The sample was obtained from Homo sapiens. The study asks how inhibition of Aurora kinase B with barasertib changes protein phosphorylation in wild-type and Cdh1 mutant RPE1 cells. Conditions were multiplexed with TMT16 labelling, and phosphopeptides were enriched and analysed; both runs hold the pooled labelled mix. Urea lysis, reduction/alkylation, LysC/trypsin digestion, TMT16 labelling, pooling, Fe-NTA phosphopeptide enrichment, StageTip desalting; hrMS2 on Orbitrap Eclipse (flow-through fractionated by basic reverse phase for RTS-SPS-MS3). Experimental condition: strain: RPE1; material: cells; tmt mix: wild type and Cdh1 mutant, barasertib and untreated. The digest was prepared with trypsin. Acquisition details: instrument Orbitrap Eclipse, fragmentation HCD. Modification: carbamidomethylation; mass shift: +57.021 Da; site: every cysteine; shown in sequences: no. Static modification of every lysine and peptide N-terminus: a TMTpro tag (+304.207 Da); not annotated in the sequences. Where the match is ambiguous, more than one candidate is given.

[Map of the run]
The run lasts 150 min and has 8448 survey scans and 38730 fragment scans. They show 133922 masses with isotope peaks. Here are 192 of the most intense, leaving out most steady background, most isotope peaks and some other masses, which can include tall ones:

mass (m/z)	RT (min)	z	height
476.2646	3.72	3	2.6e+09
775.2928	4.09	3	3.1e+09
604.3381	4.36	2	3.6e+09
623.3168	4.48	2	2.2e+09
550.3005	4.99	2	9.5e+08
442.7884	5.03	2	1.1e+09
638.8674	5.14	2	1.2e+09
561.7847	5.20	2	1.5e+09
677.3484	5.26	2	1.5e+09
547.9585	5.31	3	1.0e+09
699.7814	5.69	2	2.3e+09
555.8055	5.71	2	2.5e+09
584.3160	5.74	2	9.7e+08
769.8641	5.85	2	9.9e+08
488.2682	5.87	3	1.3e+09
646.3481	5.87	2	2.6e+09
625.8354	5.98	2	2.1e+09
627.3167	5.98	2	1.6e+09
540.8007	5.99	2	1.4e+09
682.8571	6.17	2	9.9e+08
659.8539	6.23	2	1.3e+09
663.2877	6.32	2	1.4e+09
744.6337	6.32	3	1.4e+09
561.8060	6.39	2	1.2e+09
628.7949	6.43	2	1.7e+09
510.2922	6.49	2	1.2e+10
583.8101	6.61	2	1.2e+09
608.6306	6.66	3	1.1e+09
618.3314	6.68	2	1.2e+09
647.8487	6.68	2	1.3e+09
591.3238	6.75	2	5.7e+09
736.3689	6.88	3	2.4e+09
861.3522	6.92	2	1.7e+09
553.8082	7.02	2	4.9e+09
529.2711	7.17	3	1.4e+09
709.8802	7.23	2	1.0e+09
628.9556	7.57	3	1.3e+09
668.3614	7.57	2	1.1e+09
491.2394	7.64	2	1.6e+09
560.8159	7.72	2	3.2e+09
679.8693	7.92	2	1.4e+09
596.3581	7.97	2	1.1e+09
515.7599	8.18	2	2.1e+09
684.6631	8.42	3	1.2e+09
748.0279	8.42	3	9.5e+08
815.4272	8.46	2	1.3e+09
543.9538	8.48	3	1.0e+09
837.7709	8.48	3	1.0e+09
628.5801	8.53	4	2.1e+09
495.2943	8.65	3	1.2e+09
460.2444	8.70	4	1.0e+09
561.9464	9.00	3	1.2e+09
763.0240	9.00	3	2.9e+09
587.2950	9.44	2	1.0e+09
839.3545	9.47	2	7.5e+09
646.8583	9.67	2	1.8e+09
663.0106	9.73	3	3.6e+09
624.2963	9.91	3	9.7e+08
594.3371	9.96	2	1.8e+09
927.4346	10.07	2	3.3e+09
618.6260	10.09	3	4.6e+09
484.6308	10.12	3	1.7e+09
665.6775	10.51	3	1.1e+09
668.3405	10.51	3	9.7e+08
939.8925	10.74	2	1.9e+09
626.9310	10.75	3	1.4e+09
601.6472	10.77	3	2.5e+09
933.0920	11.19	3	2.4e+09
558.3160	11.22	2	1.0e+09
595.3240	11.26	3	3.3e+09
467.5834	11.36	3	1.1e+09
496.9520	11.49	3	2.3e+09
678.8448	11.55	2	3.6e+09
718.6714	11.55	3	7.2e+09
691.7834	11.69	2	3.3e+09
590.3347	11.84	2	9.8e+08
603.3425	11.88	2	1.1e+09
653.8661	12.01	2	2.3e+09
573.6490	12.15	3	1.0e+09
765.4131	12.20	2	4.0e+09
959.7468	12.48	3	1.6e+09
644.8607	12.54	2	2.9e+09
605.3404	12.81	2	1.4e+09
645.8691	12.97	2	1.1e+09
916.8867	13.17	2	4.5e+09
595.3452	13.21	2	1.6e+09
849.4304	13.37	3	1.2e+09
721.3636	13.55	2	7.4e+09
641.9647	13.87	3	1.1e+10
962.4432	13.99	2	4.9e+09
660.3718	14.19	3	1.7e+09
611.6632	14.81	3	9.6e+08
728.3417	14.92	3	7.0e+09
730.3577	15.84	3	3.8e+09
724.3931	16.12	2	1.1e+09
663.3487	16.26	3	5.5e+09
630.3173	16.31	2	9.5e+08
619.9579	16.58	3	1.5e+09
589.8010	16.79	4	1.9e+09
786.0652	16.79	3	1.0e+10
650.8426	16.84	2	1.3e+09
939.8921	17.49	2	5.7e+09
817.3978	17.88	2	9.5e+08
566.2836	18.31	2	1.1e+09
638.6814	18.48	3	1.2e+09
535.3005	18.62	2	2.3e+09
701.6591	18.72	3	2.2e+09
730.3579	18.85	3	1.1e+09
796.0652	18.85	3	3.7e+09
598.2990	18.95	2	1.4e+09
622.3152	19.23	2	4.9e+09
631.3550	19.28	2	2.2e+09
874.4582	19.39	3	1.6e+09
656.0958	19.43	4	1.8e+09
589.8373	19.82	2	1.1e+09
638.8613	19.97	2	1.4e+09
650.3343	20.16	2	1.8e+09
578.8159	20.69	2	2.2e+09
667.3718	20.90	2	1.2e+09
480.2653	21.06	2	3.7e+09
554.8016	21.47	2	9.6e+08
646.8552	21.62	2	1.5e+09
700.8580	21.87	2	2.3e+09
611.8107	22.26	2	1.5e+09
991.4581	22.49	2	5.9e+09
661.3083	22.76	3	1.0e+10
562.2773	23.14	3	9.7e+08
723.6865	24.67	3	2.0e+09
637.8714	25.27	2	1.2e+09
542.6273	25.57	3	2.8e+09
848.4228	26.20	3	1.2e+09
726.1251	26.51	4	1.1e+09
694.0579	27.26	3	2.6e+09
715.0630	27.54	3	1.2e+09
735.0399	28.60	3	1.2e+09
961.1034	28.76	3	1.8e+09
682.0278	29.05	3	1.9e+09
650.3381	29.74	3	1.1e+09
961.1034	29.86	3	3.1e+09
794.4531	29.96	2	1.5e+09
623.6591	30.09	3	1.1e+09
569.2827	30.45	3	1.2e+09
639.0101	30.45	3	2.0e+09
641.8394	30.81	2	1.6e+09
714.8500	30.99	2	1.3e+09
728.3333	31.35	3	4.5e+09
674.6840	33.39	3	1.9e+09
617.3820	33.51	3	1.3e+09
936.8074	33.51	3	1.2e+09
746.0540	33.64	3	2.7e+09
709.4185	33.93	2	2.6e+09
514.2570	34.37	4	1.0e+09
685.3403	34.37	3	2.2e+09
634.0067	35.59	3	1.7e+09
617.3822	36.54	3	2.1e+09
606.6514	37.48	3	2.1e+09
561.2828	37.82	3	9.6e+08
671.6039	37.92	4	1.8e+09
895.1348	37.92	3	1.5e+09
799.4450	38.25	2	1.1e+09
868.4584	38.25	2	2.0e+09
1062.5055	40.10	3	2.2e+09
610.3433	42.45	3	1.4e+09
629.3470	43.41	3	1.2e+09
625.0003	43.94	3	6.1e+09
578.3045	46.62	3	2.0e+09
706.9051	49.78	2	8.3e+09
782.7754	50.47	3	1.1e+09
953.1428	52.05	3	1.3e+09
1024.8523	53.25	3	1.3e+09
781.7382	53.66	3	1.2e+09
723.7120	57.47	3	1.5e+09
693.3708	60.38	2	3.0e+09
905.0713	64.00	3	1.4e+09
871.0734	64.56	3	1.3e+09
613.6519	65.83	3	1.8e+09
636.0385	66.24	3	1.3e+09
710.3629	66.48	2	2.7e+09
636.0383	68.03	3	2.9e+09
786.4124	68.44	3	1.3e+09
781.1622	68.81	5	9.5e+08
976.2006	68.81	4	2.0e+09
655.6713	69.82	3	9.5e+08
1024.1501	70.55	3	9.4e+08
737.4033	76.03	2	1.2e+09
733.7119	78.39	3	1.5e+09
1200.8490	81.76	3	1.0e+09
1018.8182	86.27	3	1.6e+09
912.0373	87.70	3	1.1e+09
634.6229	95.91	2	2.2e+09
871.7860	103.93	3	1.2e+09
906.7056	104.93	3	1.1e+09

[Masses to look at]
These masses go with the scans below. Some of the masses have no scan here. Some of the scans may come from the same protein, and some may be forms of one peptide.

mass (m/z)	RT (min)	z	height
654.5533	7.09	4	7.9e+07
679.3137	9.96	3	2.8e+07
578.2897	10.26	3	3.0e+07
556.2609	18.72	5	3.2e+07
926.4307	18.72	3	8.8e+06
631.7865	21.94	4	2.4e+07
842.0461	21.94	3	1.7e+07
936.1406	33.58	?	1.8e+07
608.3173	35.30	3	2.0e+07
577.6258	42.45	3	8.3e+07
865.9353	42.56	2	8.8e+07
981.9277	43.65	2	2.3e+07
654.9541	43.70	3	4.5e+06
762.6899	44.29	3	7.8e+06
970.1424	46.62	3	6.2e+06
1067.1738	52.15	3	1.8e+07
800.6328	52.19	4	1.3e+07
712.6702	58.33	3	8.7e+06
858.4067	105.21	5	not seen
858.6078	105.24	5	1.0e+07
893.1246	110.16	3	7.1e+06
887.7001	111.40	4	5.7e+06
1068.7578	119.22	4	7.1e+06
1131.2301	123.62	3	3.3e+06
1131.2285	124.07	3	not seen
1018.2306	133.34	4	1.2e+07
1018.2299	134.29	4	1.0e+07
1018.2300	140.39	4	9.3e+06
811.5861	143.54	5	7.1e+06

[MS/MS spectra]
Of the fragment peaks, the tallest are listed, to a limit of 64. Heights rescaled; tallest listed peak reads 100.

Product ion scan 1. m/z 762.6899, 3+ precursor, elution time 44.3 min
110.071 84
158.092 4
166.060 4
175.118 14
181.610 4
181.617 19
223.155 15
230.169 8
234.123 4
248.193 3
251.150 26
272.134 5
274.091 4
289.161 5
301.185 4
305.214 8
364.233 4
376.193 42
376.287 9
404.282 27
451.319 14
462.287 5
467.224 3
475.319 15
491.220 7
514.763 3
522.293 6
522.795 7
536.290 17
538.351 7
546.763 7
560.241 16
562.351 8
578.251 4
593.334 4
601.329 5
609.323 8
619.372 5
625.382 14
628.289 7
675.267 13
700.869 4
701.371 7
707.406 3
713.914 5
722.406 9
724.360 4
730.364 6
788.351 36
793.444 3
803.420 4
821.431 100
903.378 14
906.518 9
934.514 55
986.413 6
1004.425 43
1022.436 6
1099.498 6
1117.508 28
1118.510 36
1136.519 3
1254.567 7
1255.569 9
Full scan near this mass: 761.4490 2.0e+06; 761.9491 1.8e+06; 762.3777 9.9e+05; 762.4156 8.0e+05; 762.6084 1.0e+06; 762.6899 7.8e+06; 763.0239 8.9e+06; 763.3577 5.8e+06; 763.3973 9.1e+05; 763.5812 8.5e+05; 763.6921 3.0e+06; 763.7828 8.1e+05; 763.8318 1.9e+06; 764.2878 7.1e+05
Top hit: VASGSDLHLTDIDS(+79.97)DSNR [firm, 99%]
Source protein: Unconventional myosin-XVIIIa (MYO18A, Q92614)
Peak assignments:
b6	821.431
Imm-H	110.071
b7	934.514
y9-H3PO4	1004.425
y3	376.193
y10-H3PO4 13C	1118.510
y7-H3PO4	788.351
y10-H3PO4	1117.508
b1	404.282
int(LH)	251.150
b8 2+	536.290
y5-H3PO4	560.241
b2	475.319
int(LH-CO)	223.155
y1	175.118
y8-H3PO4	903.378
y6-H3PO4	675.267
a7	906.518
y11-H3PO4 13C	1255.569
a1	376.287
b3	562.351
cleaved tag	305.214
y4	491.220
y11-H3PO4	1254.567
b11 2+ 13C	701.371
b4	619.372
y2	289.161
y2-NH3	272.134
b11 2+	700.869
b6-H2O	803.420
int(LHL)	364.233
y1-NH3	158.092
int(HLTD)	467.224

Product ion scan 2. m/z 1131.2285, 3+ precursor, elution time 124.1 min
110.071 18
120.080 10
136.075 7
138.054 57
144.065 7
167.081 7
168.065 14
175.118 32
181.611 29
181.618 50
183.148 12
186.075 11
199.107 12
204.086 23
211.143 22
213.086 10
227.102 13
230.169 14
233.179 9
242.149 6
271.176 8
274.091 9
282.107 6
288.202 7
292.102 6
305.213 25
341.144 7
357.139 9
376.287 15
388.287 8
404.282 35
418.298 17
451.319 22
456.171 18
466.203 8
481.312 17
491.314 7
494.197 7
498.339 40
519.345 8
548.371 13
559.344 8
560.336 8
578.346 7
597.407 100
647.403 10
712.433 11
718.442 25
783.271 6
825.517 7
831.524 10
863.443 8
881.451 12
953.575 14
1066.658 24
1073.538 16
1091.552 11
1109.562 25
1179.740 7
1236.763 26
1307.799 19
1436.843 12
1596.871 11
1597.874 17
Top hit: VSSSSELDLPS(+79.97)GDHCEAGLLQLDVPLLR [good, 95%]
Source protein: Unconventional myosin-XVIIIa (MYO18A, Q92614)
Peak assignments:
y5	597.407
y4	498.339
b1	404.282
y1	175.118
y11	1236.763
cleaved tag	305.213
b8	1109.562
y9	1066.658
int(LP)	211.143
y12	1307.799
Imm-H	110.071
y4-NH3	481.312
y14 13C	1597.874
a1	376.287
y8	953.575
int(LP-CO)	183.148
y13	1436.843
b6	881.451
y6	712.433
b8-H2O	1091.552
y14	1596.871
b6-H2O	863.443
b3-H2O	560.336
y2-NH3	271.176
b2	491.314
y10	1179.740
b3	578.346
y2	288.202
y7	825.517
int(LQ)	242.149

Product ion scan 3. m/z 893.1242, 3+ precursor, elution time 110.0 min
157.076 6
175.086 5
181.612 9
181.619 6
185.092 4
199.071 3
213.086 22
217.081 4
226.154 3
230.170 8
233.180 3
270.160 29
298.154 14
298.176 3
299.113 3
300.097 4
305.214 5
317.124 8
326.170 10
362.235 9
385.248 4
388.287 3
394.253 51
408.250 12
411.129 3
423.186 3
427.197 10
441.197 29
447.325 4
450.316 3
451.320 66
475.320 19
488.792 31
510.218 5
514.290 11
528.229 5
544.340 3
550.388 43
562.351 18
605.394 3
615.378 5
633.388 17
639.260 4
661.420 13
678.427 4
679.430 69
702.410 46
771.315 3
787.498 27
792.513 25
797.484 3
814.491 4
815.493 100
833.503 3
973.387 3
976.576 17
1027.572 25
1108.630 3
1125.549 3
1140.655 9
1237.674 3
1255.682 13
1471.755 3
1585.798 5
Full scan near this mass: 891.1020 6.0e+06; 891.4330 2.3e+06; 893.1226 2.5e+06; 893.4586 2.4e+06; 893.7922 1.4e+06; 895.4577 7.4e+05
Top hit: no confident match

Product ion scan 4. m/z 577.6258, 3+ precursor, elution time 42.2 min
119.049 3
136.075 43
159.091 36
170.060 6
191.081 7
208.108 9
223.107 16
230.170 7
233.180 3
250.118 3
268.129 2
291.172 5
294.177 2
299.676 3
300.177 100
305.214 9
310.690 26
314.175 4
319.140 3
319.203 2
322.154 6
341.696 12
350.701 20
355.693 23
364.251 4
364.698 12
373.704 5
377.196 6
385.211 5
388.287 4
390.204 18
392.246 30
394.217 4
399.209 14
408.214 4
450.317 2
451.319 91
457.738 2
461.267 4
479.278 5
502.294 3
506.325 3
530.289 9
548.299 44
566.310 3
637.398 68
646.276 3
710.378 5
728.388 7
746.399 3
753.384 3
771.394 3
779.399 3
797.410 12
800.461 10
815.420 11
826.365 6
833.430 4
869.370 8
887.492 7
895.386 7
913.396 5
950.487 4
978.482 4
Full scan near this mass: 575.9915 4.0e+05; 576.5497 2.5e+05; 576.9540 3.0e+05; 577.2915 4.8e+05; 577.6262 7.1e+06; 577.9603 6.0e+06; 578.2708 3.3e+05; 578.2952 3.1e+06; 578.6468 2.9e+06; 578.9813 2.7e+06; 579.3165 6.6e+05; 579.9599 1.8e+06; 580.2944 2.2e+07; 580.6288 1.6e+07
Top hit: SSS(+79.97)PTSYWK [good, 95%]
Source protein: Unconventional myosin-XVIIIa (MYO18A, Q92614)
Peak assignments:
y1	451.319
y2	637.398
b3-H3PO4	548.299
Imm-Y	136.075
Imm-W	159.091
b1	392.246
y2-NH3 2+	310.690
y3	800.461
cleaved tag	305.214
y4	887.492
b5-H2O	826.365
b2	479.278
b6-H2O	913.396
b2-H2O	461.267
b6-H3PO4	833.430
a1	364.251
b5-H3PO4	746.399
b3	646.276
y2 2+	319.203

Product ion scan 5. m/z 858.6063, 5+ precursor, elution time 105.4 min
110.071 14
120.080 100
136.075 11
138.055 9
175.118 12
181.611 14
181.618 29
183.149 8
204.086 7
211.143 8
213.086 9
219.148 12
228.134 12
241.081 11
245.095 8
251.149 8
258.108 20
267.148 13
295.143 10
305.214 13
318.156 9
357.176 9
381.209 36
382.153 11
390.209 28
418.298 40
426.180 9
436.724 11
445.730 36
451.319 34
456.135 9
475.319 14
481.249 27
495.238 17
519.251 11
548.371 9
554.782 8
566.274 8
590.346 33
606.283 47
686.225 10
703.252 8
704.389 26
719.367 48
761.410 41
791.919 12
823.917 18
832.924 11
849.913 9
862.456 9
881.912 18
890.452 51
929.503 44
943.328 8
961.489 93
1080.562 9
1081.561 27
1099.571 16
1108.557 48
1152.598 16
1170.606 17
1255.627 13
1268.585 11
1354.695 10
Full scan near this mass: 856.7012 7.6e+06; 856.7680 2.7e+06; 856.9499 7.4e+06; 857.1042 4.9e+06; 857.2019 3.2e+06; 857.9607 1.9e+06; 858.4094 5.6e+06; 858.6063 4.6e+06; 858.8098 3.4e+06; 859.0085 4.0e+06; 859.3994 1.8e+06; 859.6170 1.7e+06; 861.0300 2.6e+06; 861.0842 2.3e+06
Top hit: LGDNGEAFFVQETDNDQEVIPM(+15.99)HLATS(+79.97)PILSEGASR via the M+1 peak [good, 90%]; alternatively LGDNGEAFFVQETDNDQEVIPM(+15.99)HLAT(+79.97)SPILSEGASR via the M+1 peak [speculative, 5%]
Source protein: Phosphatidate phosphatase LPIN1 (LPIN1, Q14693)
Peak assignments for the first candidate:
Imm-F	120.080
b7	961.489
b6	890.452
b8	1108.557
y7	719.367
y6	606.283
y9	929.503
b5	761.410
b1	418.298
b3	590.346
y4	390.209
a8 13C	1081.561
b4	704.389
int(QE)	258.108
y16 2+	881.912
int(IPM(+15.99)H)	495.238
y12-H3PO4	1170.606
y11-H3PO4	1099.571
Imm-H	110.071
b2	475.319
b9	1255.627
int(FF-CO)	267.148
cleaved tag	305.214
int(VQ)	228.134
y1	175.118
y5	519.251
y12	1268.585
int(PM(+15.99)H)	382.153
y16-H3PO4 2+	832.924
b10	1354.695
int(FF)	295.143
y16-CH4SO 2+	849.913
int(VQE)	357.176
a8	1080.562
a6	862.456
int(PM(+15.99)HLA)	566.274
int(IP)	211.143
int(PM(+15.99))	245.095
int(IP-CO)	183.149
int(HL)	251.149

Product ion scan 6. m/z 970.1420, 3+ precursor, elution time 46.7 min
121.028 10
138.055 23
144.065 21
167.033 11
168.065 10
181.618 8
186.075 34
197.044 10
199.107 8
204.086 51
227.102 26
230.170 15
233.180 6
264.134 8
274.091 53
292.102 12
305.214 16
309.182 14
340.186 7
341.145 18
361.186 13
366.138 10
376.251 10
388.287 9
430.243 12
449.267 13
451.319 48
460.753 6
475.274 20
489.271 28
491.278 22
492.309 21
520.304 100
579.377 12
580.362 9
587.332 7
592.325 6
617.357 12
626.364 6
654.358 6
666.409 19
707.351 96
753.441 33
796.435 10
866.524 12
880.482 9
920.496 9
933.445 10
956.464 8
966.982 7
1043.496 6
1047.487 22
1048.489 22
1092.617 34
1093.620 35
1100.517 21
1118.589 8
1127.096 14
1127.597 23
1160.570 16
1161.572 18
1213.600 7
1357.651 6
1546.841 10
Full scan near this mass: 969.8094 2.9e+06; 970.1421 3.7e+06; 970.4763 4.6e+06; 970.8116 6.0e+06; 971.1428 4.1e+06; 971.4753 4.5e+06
Top hit: unassigned

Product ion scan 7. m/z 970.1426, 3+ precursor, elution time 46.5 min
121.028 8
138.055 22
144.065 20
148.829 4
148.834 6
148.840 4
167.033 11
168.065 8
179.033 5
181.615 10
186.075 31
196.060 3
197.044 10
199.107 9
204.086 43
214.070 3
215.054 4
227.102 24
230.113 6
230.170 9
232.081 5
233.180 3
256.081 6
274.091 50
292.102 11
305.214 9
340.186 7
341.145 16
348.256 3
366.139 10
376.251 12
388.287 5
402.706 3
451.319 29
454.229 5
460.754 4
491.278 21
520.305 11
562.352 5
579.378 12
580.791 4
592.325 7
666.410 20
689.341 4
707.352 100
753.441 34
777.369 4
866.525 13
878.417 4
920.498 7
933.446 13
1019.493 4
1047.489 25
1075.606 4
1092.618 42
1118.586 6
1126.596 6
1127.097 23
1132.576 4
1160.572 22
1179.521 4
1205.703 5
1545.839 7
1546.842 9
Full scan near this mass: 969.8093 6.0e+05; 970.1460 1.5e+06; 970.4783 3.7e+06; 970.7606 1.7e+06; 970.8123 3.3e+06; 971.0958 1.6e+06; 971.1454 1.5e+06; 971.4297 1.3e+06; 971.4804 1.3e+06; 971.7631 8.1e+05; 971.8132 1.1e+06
Top hit: ADTDPENLPEISSQK with O-linked sugar of composition HexNAc1Hex1NeuAc1 (+656.228 Da); the site is not settled [good, 90%]
Source protein: Endoplasmic reticulum mannosyl-oligosaccharide 1,2-alpha-mannosidase (MAN1B1, Q9UKM7)
Peak assignments:
b4	707.352
ox NeuAc-H2O	274.091
ox HexNAc	204.086
y7	1092.618
y4	753.441
ox HexNAc-H2O	186.075
y1	451.319
b7	1047.489
int(PE)	227.102
b8	1160.572
ox HexNAc fragment	138.055
b2	491.278
ox HexNAc fragment	144.065
y3	666.410
int(PEN)	341.145
b6	933.446
y5	866.525
b1	376.251
y2	579.378
ox NeuAc	292.102
ox HexHexNAc	366.139
cleaved tag	305.214
int(PE-CO)	199.107
y11 13C	1546.842
ox HexNAc-2H2O	168.065
y11	1545.839
int(LPE)	340.186
b3	592.325
Y0 2+	1126.596
y8	1205.703
y2-NH3	562.352
int(PENL)	454.229
a8	1132.576
a7	1019.493
b4-H2O	689.341
a1	348.256

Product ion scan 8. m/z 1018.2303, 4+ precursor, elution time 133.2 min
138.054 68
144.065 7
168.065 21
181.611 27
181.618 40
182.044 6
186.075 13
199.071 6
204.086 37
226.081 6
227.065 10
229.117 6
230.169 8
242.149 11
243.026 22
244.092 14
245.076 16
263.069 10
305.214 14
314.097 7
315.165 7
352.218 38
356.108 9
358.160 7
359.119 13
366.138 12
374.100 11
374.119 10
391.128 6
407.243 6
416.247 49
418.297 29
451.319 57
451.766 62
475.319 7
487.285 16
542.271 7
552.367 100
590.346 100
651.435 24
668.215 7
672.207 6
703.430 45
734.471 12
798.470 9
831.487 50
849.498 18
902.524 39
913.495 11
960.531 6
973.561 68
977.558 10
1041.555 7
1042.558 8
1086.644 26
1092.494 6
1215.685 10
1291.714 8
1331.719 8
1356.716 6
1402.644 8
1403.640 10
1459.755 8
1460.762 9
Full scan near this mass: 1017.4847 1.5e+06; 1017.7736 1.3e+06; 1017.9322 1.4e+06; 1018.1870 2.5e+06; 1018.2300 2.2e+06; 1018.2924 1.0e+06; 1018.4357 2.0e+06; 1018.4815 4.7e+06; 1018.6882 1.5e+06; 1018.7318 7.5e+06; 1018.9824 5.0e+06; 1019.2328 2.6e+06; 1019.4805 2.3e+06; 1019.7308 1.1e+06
Top hit: IGDLQAAIEDEMESDENEDLINS(+79.97)LQDM(+15.99)VTK [tentative, 50%]; alternatively IGDLQAAIEDEMES(+79.97)DENEDLINSLQDM(+15.99)VTK [tentative, 45%]
Source protein: Unconventional myosin-XVIIIa (MYO18A, Q92614)
Peak assignments for the first candidate:
y2	552.367
b3	590.346
b7	973.561
y1	451.319
b5	831.487
b4	703.430
b6	902.524
b1	418.297
b8	1086.644
y3	651.435
y5-CH4SO	849.498
int(ED)	245.076
int(EN)	244.092
cleaved tag	305.214
int(DEN)	359.119
y4-CH4SO	734.471
int(LQ)	242.149
y5	913.495
int(DM(+15.99))	263.069
int(EDE)	374.119
int(ED-H2O)	227.065
y6-CH4SO	977.558
b9	1215.685
b11 13C	1460.762
y4	798.470
int(EDE-H2O)	356.108
b11	1459.755
y6 13C	1042.558
y6	1041.555
int(IED)	358.160
b2	475.319
int(EN-H2O)	226.081
int(QDM(+15.99))	391.128
int(DL)	229.117

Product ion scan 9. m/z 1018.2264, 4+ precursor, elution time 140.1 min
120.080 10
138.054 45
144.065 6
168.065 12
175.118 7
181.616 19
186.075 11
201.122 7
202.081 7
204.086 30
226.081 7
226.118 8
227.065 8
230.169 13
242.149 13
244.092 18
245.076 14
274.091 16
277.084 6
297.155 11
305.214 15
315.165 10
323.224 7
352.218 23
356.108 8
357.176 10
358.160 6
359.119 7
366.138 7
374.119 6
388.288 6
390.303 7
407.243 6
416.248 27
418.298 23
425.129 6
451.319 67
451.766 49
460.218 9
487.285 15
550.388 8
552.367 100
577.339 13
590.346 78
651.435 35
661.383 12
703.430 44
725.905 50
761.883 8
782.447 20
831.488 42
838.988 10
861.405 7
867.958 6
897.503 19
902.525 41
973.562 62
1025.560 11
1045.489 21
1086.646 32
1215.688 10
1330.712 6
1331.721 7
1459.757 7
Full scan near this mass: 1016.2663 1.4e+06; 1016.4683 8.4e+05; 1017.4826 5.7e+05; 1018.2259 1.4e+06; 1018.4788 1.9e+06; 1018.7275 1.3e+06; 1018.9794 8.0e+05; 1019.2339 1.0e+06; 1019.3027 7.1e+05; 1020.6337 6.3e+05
Top hit: IGDLQAAIEDEM(+15.99)ESDENEDLINS(+79.97)LQDMVTK [tentative, 50%]; alternatively IGDLQAAIEDEM(+15.99)ES(+79.97)DENEDLINSLQDMVTK [tentative, 45%]
Source protein: Unconventional myosin-XVIIIa (MYO18A, Q92614)
Peak assignments for the first candidate:
y2	552.367
b3	590.346
y1	451.319
b7	973.562
b4	703.430
b5	831.488
b6	902.525
y3	651.435
b8	1086.646
b1	418.298
y5	897.503
int(EN)	244.092
cleaved tag	305.214
int(ED)	245.076
int(LQ)	242.149
y6	1025.560
b9	1215.688
int(DLQ)	357.176
int(ED-H2O)	227.065
int(EDE-H2O)	356.108
a1	390.303
int(EN-H2O)	226.081
int(DEN)	359.119
b11	1459.757
b10 13C	1331.721
int(VT)	201.122
int(EM(+15.99))	277.084
int(IED)	358.160
int(EDE)	374.119
b10	1330.712

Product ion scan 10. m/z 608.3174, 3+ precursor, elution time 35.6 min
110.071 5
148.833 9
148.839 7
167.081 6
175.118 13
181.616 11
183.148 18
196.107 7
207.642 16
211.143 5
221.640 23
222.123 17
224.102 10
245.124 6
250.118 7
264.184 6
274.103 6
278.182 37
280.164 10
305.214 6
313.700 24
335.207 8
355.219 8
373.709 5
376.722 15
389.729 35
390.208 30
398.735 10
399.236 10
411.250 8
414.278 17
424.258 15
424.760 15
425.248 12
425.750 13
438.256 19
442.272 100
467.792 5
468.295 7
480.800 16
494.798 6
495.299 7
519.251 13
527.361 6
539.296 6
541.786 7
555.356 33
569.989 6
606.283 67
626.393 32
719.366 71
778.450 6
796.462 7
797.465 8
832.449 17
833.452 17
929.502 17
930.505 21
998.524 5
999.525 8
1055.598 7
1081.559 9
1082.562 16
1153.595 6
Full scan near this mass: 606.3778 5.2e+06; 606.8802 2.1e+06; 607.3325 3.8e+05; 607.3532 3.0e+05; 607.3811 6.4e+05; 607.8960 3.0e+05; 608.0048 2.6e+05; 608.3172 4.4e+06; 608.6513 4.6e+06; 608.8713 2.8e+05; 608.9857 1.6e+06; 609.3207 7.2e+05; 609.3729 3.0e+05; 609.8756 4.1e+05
Top hit: HLATS(+79.97)PILSEGASR [tentative, 60%]; alternatively HLAT(+79.97)SPILSEGASR [tentative, 40%]
Source protein: Phosphatidate phosphatase LPIN1 (LPIN1, Q14693)
Peak assignments for the first candidate:
b1	442.272
y7	719.366
y6	606.283
b2 2+	278.182
b2	555.356
b3	626.393
y4	390.208
b3 2+	313.700
b1 2+	221.640
int(PI-CO)	183.148
y8 13C	833.452
a1	414.278
y9	929.502
y8	832.449
y5	519.251
y1	175.118
b5-H3PO4 2+ 13C	399.236
b5-H3PO4 2+	398.735
b4-H2O 2+	355.219
b5-H3PO4	796.462
cleaved tag	305.214
y2-NH3	245.124
int(SEG)	274.103
a2	527.361
int(PI)	211.143
y10-H3PO4	998.524
Imm-H	110.071

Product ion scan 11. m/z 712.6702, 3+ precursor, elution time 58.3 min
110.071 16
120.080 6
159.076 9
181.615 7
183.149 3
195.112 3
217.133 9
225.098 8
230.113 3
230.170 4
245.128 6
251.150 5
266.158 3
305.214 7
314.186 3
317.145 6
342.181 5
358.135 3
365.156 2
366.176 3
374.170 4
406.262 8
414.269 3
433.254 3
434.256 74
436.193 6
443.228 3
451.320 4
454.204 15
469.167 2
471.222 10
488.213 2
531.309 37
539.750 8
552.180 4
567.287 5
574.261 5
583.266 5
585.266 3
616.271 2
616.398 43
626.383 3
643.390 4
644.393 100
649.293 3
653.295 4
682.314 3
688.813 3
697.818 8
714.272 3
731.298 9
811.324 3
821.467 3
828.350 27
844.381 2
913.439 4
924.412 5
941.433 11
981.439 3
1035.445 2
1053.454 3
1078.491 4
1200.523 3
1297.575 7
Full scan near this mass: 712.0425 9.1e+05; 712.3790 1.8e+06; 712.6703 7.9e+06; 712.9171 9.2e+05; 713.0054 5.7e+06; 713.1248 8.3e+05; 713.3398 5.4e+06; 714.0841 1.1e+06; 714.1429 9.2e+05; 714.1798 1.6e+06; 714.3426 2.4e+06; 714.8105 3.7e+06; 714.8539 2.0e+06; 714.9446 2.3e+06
Top hit: EPLPPFENQDIHSAS(+79.97)A [good, 90%]; alternatively EPLPPFENQDIHS(+79.97)ASA [speculative, 10%]
Source protein: Phosphatidate phosphatase LPIN1 (LPIN1, Q14693)
Peak assignments for the first candidate:
b3	644.393
b1	434.256
a3	616.398
b2	531.309
Imm-H	110.071
y5-H3PO4	454.204
int(PPFE)	471.222
int(PFENQD)	731.298
y2-H3PO4	159.076
int(PF-CO)	217.133
y13-H3PO4 2+	697.818
int(HS)	225.098
a1	406.262
cleaved tag	305.214
y12-H3PO4	1297.575
y4-H3PO4	317.145
Imm-F	120.080
int(PF)	245.128
int(IH)	251.150
y6-H3PO4	567.287
int(PPF)	342.181
y9-H3PO4	924.412
int(PFE)	374.170
y5	552.180
int(NQD)	358.135
y10-H3PO4	1053.454
y7-H3PO4	682.314
y11-H3PO4	1200.523
y3-H3PO4	230.113
y12-H3PO4 2+	649.293
int(PPFEN)	585.266
int(DIH)	366.176
int(PP)	195.112
b3-H2O	626.383
int(PFENQ)	616.271
int(PFEN)	488.213

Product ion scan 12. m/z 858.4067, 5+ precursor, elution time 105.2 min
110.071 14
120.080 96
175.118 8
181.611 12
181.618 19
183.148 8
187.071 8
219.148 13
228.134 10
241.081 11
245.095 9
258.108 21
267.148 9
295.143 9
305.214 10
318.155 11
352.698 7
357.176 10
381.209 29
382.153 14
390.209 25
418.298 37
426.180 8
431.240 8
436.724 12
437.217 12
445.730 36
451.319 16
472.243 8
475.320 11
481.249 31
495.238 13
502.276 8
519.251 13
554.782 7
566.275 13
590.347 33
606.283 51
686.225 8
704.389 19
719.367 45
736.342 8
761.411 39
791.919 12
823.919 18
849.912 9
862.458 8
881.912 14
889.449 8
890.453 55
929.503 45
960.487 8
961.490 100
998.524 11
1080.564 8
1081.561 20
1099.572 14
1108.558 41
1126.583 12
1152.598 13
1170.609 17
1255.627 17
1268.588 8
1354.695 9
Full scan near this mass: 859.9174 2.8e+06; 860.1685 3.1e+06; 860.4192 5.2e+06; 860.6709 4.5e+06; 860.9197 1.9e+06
Top hit: LGDNGEAFFVQETDNDQEVIPM(+15.99)HLATS(+79.97)PILSEGASR [firm, 98%]
Source protein: Phosphatidate phosphatase LPIN1 (LPIN1, Q14693)
Peak assignments:
b7	961.490
Imm-F	120.080
b6	890.453
y6	606.283
y9	929.503
y7	719.367
b8	1108.558
b5	761.411
b1	418.298
b3	590.347
y4	390.209
int(QE)	258.108
b4	704.389
y12-H3PO4	1170.609
b9	1255.627
y16 2+	881.912
int(PM(+15.99)H)	382.153
y11-H3PO4	1099.572
Imm-H	110.071
int(PM(+15.99)HLA)	566.275
int(IPM(+15.99)H)	495.238
y5	519.251
b2	475.320
y10-H3PO4	998.524
int(VQE)	357.176
int(VQ)	228.134
cleaved tag	305.214
int(FF-CO)	267.148
int(PM(+15.99))	245.095
int(FF)	295.143
b10	1354.695
y16-CH4SO 2+	849.912
y1	175.118
int(GE)	187.071
a6	862.458
y12	1268.588
a8	1080.564

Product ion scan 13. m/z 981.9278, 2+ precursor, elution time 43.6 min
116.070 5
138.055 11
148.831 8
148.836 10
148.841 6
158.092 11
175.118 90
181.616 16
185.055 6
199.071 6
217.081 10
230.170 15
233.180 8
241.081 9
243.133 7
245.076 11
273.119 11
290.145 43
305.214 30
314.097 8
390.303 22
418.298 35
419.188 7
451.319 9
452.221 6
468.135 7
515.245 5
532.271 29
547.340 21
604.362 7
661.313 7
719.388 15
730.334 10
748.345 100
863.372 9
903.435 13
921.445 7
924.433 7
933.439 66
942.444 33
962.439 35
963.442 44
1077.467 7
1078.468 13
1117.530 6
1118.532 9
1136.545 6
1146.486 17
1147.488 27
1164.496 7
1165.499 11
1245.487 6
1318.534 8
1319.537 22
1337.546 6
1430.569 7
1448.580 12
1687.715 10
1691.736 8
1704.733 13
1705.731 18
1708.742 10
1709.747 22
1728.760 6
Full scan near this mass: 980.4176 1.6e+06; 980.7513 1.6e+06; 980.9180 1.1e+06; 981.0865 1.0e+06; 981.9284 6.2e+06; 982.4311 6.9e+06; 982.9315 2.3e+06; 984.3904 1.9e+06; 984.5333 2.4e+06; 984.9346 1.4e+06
Top hit: LEGDS(+79.97)DVDSELEDR [firm, 99%]
Source protein: Unconventional myosin-XVIIIa (MYO18A, Q92614)
Peak assignments:
y6	748.345
y1	175.118
y2	290.145
b1	418.298
y8	962.439
cleaved tag	305.214
y4	532.271
a1	390.303
b2	547.340
y10-H3PO4	1146.486
b4	719.388
b6-H3PO4	903.435
y2-NH3	273.119
y1-NH3	158.092
int(ED)	245.076
y6-H2O	730.334
int(SE)	217.081
y7	863.372
y12-H3PO4	1318.534
y3	419.188
b3	604.362
int(EL)	243.133
y5	661.313
y9	1077.467
b8-H3PO4	1117.530
int(SE-H2O)	199.071
y4-NH3	515.245

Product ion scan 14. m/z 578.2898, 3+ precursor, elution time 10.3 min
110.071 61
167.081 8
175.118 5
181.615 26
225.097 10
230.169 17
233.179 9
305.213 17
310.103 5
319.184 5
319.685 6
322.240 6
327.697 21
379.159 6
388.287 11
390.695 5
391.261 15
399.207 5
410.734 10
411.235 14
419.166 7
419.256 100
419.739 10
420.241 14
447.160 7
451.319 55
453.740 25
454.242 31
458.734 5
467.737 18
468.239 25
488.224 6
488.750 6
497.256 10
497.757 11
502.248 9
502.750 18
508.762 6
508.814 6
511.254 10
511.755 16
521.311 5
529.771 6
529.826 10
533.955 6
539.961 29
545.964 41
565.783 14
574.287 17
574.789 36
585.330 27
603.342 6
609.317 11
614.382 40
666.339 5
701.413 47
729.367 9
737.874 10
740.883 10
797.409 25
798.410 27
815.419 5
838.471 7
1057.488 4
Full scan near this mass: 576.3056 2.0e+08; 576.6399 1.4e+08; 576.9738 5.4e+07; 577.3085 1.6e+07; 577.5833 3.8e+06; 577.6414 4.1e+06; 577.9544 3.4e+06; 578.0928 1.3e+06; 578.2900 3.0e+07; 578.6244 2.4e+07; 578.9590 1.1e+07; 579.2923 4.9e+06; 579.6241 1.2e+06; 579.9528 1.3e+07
Top hit: NPS(+79.97)PDHSYK [firm, 99%]
Source protein: U2 small nuclear ribonucleoprotein auxiliary factor 35 kDa subunit-related protein 2 (ZRSR2, Q15696)
Peak assignments:
b1	419.256
Imm-H	110.071
y1	451.319
y3	701.413
y2	614.382
b3-H3PO4	585.330
b5-H3PO4	797.409
b6-H3PO4 2+	467.737
cleaved tag	305.213
a1	391.261
y4-H2O 2+	410.734
int(HS)	225.097
b7-H3PO4 2+	511.254
y4 2+	419.739
y4	838.471

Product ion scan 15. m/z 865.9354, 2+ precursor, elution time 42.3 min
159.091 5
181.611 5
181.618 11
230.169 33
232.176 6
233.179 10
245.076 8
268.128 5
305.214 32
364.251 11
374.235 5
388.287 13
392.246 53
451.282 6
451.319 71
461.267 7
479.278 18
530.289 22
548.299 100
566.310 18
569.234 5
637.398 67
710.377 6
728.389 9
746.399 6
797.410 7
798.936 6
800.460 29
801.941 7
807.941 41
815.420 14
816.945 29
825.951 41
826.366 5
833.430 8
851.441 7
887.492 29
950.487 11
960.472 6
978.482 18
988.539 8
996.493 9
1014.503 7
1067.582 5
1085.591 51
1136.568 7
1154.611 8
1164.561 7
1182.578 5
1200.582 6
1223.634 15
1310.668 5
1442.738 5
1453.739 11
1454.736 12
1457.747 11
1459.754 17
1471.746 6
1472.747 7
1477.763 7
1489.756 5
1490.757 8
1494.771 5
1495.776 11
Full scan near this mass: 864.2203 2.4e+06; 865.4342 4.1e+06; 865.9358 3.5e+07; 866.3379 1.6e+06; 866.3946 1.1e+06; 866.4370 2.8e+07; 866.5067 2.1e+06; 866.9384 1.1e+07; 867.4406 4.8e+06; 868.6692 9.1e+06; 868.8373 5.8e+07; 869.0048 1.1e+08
Same neutral mass as scan 4, in a different charge state and at about the same time. The peaks in common include scan 4's b1, b2, y1, y2, y3 and y4.
Top hit: SSS(+79.97)PTSYWK [firm, 98%]
Source protein: Unconventional myosin-XVIIIa (MYO18A, Q92614)
Peak assignments:
b3-H3PO4	548.299
y1	451.319
y2	637.398
b1	392.246
y6	1085.591
cleaved tag	305.214
precursor-H3PO4 2+	816.945
y3	800.460
y4	887.492
b2	479.278
a1	364.251
b7-H3PO4	996.493
y5	988.539
b6-H3PO4	833.430
y7-H3PO4	1154.611
b2-H2O	461.267
a2	451.282
b5-H3PO4	746.399
Imm-W	159.091
b8-H3PO4	1182.578
b5-H2O	826.366
y6-H2O	1067.582

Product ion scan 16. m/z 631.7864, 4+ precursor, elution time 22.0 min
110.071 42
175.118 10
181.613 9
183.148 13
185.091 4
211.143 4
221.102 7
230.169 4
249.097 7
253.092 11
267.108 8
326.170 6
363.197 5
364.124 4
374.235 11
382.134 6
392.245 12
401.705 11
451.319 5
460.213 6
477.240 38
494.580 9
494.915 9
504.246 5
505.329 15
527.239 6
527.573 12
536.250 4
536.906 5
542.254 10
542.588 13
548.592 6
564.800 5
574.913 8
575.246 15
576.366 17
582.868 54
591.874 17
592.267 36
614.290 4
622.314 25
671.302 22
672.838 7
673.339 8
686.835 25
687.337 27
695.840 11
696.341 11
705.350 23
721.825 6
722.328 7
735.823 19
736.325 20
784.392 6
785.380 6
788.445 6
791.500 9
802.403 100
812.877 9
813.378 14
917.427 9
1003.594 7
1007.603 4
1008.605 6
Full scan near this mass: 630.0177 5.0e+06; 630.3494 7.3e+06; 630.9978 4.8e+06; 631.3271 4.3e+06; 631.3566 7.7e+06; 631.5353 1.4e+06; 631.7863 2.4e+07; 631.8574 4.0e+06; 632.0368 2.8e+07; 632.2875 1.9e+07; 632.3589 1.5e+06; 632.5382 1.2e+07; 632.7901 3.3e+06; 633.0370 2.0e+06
Top hit: SLAPDRS(+79.97)DDEHDPLDNTSR [firm, 99%]
Source protein: Unconventional myosin-XVIIIa (MYO18A, Q92614)
Peak assignments:
y7	802.403
Imm-H	110.071
y4	477.240
y5	592.267
y6-H2O	687.337
b10-H3PO4 2+	686.835
b9-H3PO4 2+	622.314
y6	705.350
b9 2+	671.302
b10 2+ 13C	736.325
b10 2+	735.823
b3	576.366
b2	505.329
y5-NH3	575.246
b12-H3PO4 2+ 13C	813.378
int(PL-CO)	183.148
b1	392.245
y7 2+	401.705
int(HD)	253.092
y1	175.118
b12-H3PO4 2+	812.877
y8	917.427
b12 3+	574.913
int(EH)	267.108
int(EH-H2O)	249.097
b5	788.445
y4-NH3	460.213
int(DPL)	326.170
y7-H2O	784.392
int(DEH)	382.134
y7-NH3	785.380
b8-H3PO4 2+	564.800
y3	363.197
int(PL)	211.143
int(DEH-H2O)	364.124

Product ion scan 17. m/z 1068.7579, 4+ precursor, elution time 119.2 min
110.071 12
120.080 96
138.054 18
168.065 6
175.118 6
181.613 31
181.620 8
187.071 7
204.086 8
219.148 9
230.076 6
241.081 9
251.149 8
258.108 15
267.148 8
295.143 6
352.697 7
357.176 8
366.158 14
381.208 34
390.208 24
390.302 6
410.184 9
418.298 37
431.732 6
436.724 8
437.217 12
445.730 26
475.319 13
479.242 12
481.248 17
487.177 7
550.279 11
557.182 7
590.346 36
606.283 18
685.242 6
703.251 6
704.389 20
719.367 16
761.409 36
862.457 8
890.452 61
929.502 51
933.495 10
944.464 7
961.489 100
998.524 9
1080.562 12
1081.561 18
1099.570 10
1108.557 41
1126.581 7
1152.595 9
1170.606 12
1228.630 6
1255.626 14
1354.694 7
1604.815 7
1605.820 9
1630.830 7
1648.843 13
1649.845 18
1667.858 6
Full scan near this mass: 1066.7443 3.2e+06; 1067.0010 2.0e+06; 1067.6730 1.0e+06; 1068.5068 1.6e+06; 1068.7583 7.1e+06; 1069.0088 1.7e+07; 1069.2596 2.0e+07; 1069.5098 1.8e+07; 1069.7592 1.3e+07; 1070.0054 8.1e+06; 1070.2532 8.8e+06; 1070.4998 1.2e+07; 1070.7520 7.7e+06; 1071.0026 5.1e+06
Against scan 12, the neutral mass is about 15.99 Da lighter. Shared peaks include scan 12's b8, b9, b10, y1, y4, y6, y7 and y9.
Top hit: LGDNGEAFFVQETDNDQEVIPMHLATS(+79.97)PILSEGASR [firm, 98%]
Source protein: Phosphatidate phosphatase LPIN1 (LPIN1, Q14693)
Peak assignments:
b7	961.489
Imm-F	120.080
b6	890.452
y9	929.502
b8	1108.557
b1	418.298
b5	761.409
b3	590.346
y4	390.208
b4	704.389
y6	606.283
y16-H3PO4 13C	1649.845
y7	719.367
int(QE)	258.108
int(PMH)	366.158
b9	1255.626
b2	475.319
y16-H3PO4	1648.843
y12-H3PO4	1170.606
Imm-H	110.071
a8	1080.562
int(IPMH)	479.242
int(PMHLA)	550.279
a7	933.495
y11-H3PO4	1099.570
y10-H3PO4	998.524
int(HL)	251.149
int(VQE)	357.176
int(FF-CO)	267.148
a6	862.457
b10	1354.694
int(NDQE)	487.177
b7-NH3	944.464
int(GE)	187.071
y1	175.118
int(FF)	295.143
a1	390.302
int(DN)	230.076

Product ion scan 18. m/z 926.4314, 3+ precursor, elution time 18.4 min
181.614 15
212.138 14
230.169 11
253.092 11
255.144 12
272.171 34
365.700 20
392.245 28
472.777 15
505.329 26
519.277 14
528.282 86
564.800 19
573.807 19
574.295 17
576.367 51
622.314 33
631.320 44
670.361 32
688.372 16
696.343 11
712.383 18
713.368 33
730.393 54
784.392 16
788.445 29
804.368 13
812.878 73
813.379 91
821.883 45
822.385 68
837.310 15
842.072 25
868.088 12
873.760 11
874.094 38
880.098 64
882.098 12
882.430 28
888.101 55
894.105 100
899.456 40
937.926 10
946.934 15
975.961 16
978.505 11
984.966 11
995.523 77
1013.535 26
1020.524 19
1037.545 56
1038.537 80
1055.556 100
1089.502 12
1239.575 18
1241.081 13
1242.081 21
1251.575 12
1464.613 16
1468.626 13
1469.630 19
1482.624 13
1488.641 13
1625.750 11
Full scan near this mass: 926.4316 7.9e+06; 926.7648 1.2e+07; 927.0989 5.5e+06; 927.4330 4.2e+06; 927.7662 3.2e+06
Compared with scan 16, the neutral mass is about 253.16 Da heavier. Shared peaks include that scan's b1, b2, b3 and b5. Shifted by that mass, divided by the ion's charge: that scan's y4 to 730.393 (y6 here), y7 to 1055.556 (y9 here), y7 2+ to 528.282 (y9 2+ here).
Top hit: SLAPDRS(+79.97)DDEHDPLDNTSRPR [firm, 99%]
Source protein: Unconventional myosin-XVIIIa (MYO18A, Q92614)
Peak assignments:
y9	1055.556
b12-H3PO4 2+ 13C	813.379
y9 2+	528.282
y9-NH3	1038.537
b12-H3PO4 2+	812.878
y9-H2O	1037.545
y6	730.393
b3	576.367
y2	272.171
y6-NH3	713.368
b9-H3PO4 2+	622.314
b5	788.445
b1	392.245
b2	505.329
y6 2+	365.700
b8-H3PO4 2+	564.800
y6-H2O	712.383
b6 2+	472.777
y9-H2O 2+	519.277
y2-NH3	255.144
int(HD)	253.092

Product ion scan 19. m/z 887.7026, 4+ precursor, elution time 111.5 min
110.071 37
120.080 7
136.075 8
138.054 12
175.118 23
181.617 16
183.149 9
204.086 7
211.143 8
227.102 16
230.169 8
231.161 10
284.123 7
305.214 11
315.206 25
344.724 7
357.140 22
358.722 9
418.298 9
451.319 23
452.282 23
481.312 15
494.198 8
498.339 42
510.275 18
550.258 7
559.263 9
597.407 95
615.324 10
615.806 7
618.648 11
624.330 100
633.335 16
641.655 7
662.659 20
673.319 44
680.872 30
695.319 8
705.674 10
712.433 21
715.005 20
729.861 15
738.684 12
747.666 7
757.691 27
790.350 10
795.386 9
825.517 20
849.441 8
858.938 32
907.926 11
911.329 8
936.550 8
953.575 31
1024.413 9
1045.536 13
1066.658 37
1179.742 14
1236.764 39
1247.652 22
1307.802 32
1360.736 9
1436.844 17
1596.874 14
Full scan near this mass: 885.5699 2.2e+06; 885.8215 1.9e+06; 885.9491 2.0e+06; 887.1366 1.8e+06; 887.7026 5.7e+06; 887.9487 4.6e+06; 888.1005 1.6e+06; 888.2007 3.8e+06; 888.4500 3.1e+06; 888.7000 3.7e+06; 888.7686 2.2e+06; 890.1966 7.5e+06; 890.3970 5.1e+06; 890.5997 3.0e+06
Compared with scan 2, the neutral mass is about 156.12 Da heavier. The peaks in common include that scan's y7, y8, y9, y10, y11, y12, y13 and y14.
Top hit: RVS(+79.97)SSSELDLPSGDHCEAGLLQLDVPLLR [good, 90%]; alternatively RVSS(+79.97)SSELDLPSGDHCEAGLLQLDVPLLR [speculative, 10%]
Source protein: Unconventional myosin-XVIIIa (MYO18A, Q92614)
Peak assignments for the first candidate:
b9-H3PO4 2+	624.330
y5	597.407
b9 2+	673.319
y4	498.339
y11	1236.764
Imm-H	110.071
y9	1066.658
b14-H3PO4 2+	858.938
y12	1307.802
y8	953.575
b10-H3PO4 2+	680.872
b3-H3PO4 2+	315.206
y1	175.118
b9-H3PO4	1247.652
int(PSGD)	357.140
y6	712.433
y7	825.517
b7-H3PO4 2+	510.275
y13	1436.844
y4-NH3	481.312
b10 2+	729.861
y10	1179.742
y14	1596.874
y19 2+	1045.536
cleaved tag	305.214
b14 2+	907.926
b1 2+	231.161
b19 3+	790.350
b4-H3PO4 2+	358.722
b7 2+	559.263
b10-H3PO4	1360.736
int(LP-CO)	183.149
int(PSGDH)	494.198
int(LP)	211.143
y8-NH3	936.550
b7-H2O 2+	550.258
b17 3+	747.666
b8 2+	615.806

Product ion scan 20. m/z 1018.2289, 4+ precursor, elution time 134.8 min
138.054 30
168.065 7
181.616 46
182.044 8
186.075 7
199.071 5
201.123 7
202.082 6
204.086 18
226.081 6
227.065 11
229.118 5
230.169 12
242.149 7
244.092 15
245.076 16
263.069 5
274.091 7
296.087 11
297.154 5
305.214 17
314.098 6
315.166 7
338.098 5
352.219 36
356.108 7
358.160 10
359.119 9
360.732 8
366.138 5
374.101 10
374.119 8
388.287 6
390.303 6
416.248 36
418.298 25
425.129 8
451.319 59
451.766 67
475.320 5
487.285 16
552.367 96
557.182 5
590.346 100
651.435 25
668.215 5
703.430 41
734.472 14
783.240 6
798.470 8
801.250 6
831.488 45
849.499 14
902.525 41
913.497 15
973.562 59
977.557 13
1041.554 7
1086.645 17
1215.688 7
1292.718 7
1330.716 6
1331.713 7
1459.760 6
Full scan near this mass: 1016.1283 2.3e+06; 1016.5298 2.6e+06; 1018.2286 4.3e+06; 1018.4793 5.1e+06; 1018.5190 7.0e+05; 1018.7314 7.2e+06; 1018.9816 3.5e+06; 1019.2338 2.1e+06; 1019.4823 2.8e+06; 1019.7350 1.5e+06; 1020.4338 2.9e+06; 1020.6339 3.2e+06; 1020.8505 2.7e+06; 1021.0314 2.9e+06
Top hit: IGDLQAAIEDEMESDENEDLINS(+79.97)LQDM(+15.99)VTK [tentative, 50%]; alternatively IGDLQAAIEDEMES(+79.97)DENEDLINSLQDM(+15.99)VTK [tentative, 45%]
Source protein: Unconventional myosin-XVIIIa (MYO18A, Q92614)
Peak assignments for the first candidate:
b3	590.346
y2	552.367
b7	973.562
y1	451.319
b5	831.488
b6	902.525
b4	703.430
b1	418.298
y3	651.435
b8	1086.645
cleaved tag	305.214
int(ED)	245.076
y5	913.497
int(EN)	244.092
y4-CH4SO	734.472
y5-CH4SO	849.499
y6-CH4SO	977.557
int(ED-H2O)	227.065
int(IED)	358.160
int(DEN)	359.119
y4	798.470
int(EDE)	374.119
y6	1041.554
b9	1215.688
int(LQ)	242.149
int(EDE-H2O)	356.108
int(VT)	201.123
b10 13C	1331.713
b11	1459.760
int(EN-H2O)	226.081
a1	390.303
b10	1330.716
int(DL)	229.118
int(DM(+15.99))	263.069
b2	475.320

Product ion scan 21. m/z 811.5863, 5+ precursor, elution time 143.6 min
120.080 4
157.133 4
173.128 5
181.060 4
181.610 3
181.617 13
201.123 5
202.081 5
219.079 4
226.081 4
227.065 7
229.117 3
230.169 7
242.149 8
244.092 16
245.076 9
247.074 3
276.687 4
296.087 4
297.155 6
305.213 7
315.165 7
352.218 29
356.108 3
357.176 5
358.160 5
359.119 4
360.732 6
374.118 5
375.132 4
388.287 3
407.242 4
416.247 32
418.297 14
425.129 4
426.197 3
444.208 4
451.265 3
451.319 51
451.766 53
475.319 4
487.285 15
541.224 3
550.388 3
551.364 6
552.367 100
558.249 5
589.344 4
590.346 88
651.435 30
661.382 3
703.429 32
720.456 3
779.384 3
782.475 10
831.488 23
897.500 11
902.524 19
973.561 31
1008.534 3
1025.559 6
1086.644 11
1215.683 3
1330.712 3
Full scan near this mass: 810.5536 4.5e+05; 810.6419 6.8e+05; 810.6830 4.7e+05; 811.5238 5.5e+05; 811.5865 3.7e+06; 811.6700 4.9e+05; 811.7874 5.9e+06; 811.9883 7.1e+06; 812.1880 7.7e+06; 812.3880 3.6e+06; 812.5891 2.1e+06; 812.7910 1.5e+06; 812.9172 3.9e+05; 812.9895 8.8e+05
Top hit: IGDLQAAIEDEMESDENEDLINS(+79.97)LQDMVTK [tentative, 55%]; alternatively IGDLQAAIEDEMES(+79.97)DENEDLINSLQDMVTK [tentative, 40%]
Source protein: Unconventional myosin-XVIIIa (MYO18A, Q92614)
Peak assignments for the first candidate:
y2	552.367
b3	590.346
y1	451.319
b4	703.429
b7	973.561
y3	651.435
b5	831.488
b6	902.524
int(EN)	244.092
b1	418.297
y5	897.500
b8	1086.644
y4	782.475
int(ED)	245.076
int(LQ)	242.149
cleaved tag	305.213
int(ED-H2O)	227.065
y6	1025.559
int(EDE)	374.118
int(DLQ)	357.176
int(VT)	201.123
int(IED)	358.160
int(VT-CO)	173.128
int(DEN)	359.119
b2	475.319
y2 2+	276.687
int(QDM)	375.132
int(DM-CO)	219.079
int(EN-H2O)	226.081
b9	1215.683
b10	1330.712
int(EDE-H2O)	356.108
int(DM)	247.074
int(DL)	229.117
y6-NH3	1008.534

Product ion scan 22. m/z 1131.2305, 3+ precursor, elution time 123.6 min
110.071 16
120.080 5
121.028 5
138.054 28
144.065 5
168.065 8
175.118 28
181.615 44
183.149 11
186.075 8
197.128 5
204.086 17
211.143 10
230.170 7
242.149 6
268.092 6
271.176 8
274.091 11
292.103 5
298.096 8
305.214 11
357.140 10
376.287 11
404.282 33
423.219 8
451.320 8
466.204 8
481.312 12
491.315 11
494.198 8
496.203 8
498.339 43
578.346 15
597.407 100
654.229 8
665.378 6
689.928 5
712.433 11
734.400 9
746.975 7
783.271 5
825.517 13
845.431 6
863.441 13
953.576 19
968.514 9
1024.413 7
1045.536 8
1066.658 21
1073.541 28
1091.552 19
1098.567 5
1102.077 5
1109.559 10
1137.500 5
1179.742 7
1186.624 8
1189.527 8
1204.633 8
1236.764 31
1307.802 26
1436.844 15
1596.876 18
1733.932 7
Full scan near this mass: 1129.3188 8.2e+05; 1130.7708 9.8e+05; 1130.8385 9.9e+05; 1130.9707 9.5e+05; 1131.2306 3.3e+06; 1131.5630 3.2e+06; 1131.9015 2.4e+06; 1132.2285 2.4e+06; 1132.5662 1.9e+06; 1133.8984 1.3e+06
Same precursor as scan 2 and at about the same time. A modification may sit on another residue here, which would move the fragments between the two sites. Shared peaks include that scan's y7, y8, y9, y10, y11, y12, y13 and y14.
Top hit: VSSSS(+79.97)ELDLPSGDHCEAGLLQLDVPLLR [good, 95%]
Source protein: Unconventional myosin-XVIIIa (MYO18A, Q92614)
Peak assignments:
y5	597.407
y4	498.339
b1	404.282
y11	1236.764
y1	175.118
y12	1307.802
y9	1066.658
b8-H3PO4	1091.552
y8	953.576
y14	1596.876
Imm-H	110.071
y13	1436.844
b3	578.346
b6-H3PO4	863.441
y7	825.517
y4-NH3	481.312
b2	491.315
a1	376.287
y6	712.433
cleaved tag	305.214
int(LP-CO)	183.149
int(LP)	211.143
int(PSGD)	357.140
b5-H3PO4	734.400
int(HC)	298.096
int(PSGDH)	494.198
y2-NH3	271.176
y19 2+	1045.536
int(PSGDHC)	654.229
b8	1189.527
b9-H3PO4	1204.633
y15	1733.932
y10	1179.742
int(LQ)	242.149
b4	665.378
precursor-H3PO4 3+	1098.567
int(VP)	197.128
y20 2+	1102.077

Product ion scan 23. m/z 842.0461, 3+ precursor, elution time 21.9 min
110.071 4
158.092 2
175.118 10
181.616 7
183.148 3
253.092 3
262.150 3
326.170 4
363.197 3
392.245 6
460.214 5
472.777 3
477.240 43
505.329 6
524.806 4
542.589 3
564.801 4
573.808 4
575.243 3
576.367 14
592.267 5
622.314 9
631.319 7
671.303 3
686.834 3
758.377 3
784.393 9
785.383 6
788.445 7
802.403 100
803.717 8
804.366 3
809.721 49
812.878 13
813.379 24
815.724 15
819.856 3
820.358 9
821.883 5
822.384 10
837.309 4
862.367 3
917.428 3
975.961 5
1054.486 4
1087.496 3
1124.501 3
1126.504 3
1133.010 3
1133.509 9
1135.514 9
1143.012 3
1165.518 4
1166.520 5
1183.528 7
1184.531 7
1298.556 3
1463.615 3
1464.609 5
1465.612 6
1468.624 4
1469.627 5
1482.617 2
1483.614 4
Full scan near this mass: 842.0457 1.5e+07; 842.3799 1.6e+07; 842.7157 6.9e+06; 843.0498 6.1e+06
The same neutral mass as scan 16, in a different charge state and at about the same time. Shared peaks include scan 16's b5, b9 2+, y1, y3, y4, y5, y7 and y8.
Top hit: SLAPDRS(+79.97)DDEHDPLDNTSR [firm, 99%]
Source protein: Unconventional myosin-XVIIIa (MYO18A, Q92614)
Peak assignments:
y7	802.403
y4	477.240
b12-H3PO4 2+ 13C	813.379
b3	576.367
b12-H3PO4 2+	812.878
y1	175.118
y7-H2O	784.393
b9-H3PO4 2+	622.314
b5	788.445
y10 13C	1184.531
y10	1183.528
b2	505.329
y7-NH3	785.383
b1	392.245
y10-H2O 13C	1166.520
y5	592.267
y4-NH3	460.214
y13-H3PO4 13C	1483.614
y10-H2O	1165.518
int(DPL)	326.170
b8-H3PO4 2+	564.801
Imm-H	110.071
y9	1054.486
y14-H3PO4 2+	819.856
y11	1298.556
y8	917.428
b6 2+	472.777
y3	363.197
b9 2+	671.303
y2	262.150
b10-H3PO4 2+	686.834
int(HD)	253.092
y5-NH3	575.243
y13-H3PO4	1482.617
y1-NH3	158.092

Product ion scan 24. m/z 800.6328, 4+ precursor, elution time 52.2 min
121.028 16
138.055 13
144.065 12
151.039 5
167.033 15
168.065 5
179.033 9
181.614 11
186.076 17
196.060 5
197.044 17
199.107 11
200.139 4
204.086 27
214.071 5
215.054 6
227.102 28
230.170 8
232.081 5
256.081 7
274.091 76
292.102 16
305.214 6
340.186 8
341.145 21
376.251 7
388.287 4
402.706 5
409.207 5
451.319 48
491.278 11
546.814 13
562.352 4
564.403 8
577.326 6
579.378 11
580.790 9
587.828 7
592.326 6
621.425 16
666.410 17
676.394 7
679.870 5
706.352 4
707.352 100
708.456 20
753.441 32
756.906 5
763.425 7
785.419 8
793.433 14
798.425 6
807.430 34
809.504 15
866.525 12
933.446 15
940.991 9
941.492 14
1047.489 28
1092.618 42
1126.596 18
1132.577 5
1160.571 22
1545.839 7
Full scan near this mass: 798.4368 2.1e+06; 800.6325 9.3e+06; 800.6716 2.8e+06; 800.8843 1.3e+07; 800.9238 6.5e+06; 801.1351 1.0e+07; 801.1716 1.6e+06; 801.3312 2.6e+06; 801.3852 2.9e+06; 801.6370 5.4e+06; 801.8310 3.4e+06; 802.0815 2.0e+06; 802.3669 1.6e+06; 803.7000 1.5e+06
Top hit: ADTDPENLPEISSQK, carrying O-linked sugar of composition HexNAc1Hex1NeuAc2 (+947.323 Da) at an undetermined site [good, 90%]
Source protein: Endoplasmic reticulum mannosyl-oligosaccharide 1,2-alpha-mannosidase (MAN1B1, Q9UKM7)
Peak assignments:
b4	707.352
ox NeuAc-H2O	274.091
y1	451.319
y7	1092.618
y4	753.441
int(PE)	227.102
b7	1047.489
ox HexNAc	204.086
b8	1160.571
int(PEN)	341.145
Y0 2+	1126.596
ox HexNAc-H2O	186.076
y3	666.410
ox NeuAc	292.102
b6	933.446
ox HexNAc fragment	138.055
y7 2+	546.814
y5	866.525
ox HexNAc fragment	144.065
y2	579.378
int(PE-CO)	199.107
b2	491.278
int(LPE)	340.186
y11	1545.839
b1	376.251
cleaved tag	305.214
b3	592.326
ox HexNAc-2H2O	168.065
a8	1132.577
y2-NH3	562.352

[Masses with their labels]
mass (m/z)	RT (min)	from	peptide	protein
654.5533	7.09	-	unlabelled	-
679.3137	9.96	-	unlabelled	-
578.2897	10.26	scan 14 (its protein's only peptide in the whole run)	NPS(+79.97)PDHSYK	ZRSR2 (rests on one peptide)
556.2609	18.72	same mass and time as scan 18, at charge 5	SLAPDRS(+79.97)DDEHDPLDNTSRPR	MYO18A
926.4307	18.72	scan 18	SLAPDRS(+79.97)DDEHDPLDNTSRPR	MYO18A
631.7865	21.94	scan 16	SLAPDRS(+79.97)DDEHDPLDNTSR	MYO18A
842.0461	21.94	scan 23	SLAPDRS(+79.97)DDEHDPLDNTSR	MYO18A
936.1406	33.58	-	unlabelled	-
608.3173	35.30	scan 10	HLATS(+79.97)PILSEGASR (site uncertain)	LPIN1
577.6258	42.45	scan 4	SSS(+79.97)PTSYWK	MYO18A
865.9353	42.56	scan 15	SSS(+79.97)PTSYWK	MYO18A
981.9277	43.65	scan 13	LEGDS(+79.97)DVDSELEDR	MYO18A
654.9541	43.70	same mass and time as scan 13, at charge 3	LEGDS(+79.97)DVDSELEDR	MYO18A
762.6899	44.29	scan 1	VASGSDLHLTDIDS(+79.97)DSNR	MYO18A
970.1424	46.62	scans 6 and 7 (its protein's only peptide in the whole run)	ADTDPENLPEISSQK and O-linked sugar of composition HexNAc1Hex1NeuAc1 (+656.228 Da), position not fixed by the fragments	MAN1B1 (rests on one peptide)
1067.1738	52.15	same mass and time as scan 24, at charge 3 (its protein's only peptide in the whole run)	ADTDPENLPEISSQK with O-linked sugar of composition HexNAc1Hex1NeuAc2 (+947.323 Da) (unlocalised)	MAN1B1 (rests on one peptide)
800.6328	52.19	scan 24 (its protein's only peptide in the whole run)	ADTDPENLPEISSQK with O-linked sugar of composition HexNAc1Hex1NeuAc2 (+947.323 Da); the site is not settled	MAN1B1 (rests on one peptide)
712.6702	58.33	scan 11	EPLPPFENQDIHSAS(+79.97)A (site uncertain)	LPIN1
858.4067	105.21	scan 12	LGDNGEAFFVQETDNDQEVIPM(+15.99)HLATS(+79.97)PILSEGASR	LPIN1
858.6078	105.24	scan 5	LGDNGEAFFVQETDNDQEVIPM(+15.99)HLATS(+79.97)PILSEGASR via the M+1 peak (site uncertain)	LPIN1
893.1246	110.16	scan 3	unlabelled	-
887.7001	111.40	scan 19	RVS(+79.97)SSSELDLPSGDHCEAGLLQLDVPLLR (site uncertain)	MYO18A
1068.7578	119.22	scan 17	LGDNGEAFFVQETDNDQEVIPMHLATS(+79.97)PILSEGASR	LPIN1
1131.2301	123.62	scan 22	VSSSS(+79.97)ELDLPSGDHCEAGLLQLDVPLLR	MYO18A
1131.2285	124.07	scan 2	VSSSSELDLPS(+79.97)GDHCEAGLLQLDVPLLR	MYO18A
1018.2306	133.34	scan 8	IGDLQAAIEDEMESDENEDLINS(+79.97)LQDM(+15.99)VTK (site uncertain)	MYO18A
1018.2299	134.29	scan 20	IGDLQAAIEDEMESDENEDLINS(+79.97)LQDM(+15.99)VTK (site uncertain)	MYO18A
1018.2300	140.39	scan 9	IGDLQAAIEDEM(+15.99)ESDENEDLINS(+79.97)LQDMVTK (site uncertain)	MYO18A
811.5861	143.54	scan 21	IGDLQAAIEDEMESDENEDLINS(+79.97)LQDMVTK (site uncertain)	MYO18A

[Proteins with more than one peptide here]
- Scans 1, 2, 4, 8, 9, 13, 15, 16, 18, 19, 20, 21, 22 and 23: 8 peptides of Unconventional myosin-XVIIIa (MYO18A, Q92614). These scans cover residues 70-87, 1065-1093, 1929-1958, 1966-1979 and 2005-2034 of its 2054 residues.
- Scans 5, 10, 11, 12 and 17: 3 peptides of Phosphatidate phosphatase LPIN1 (LPIN1, Q14693). These scans cover residues 80-115 and 875-890 of its 890 residues.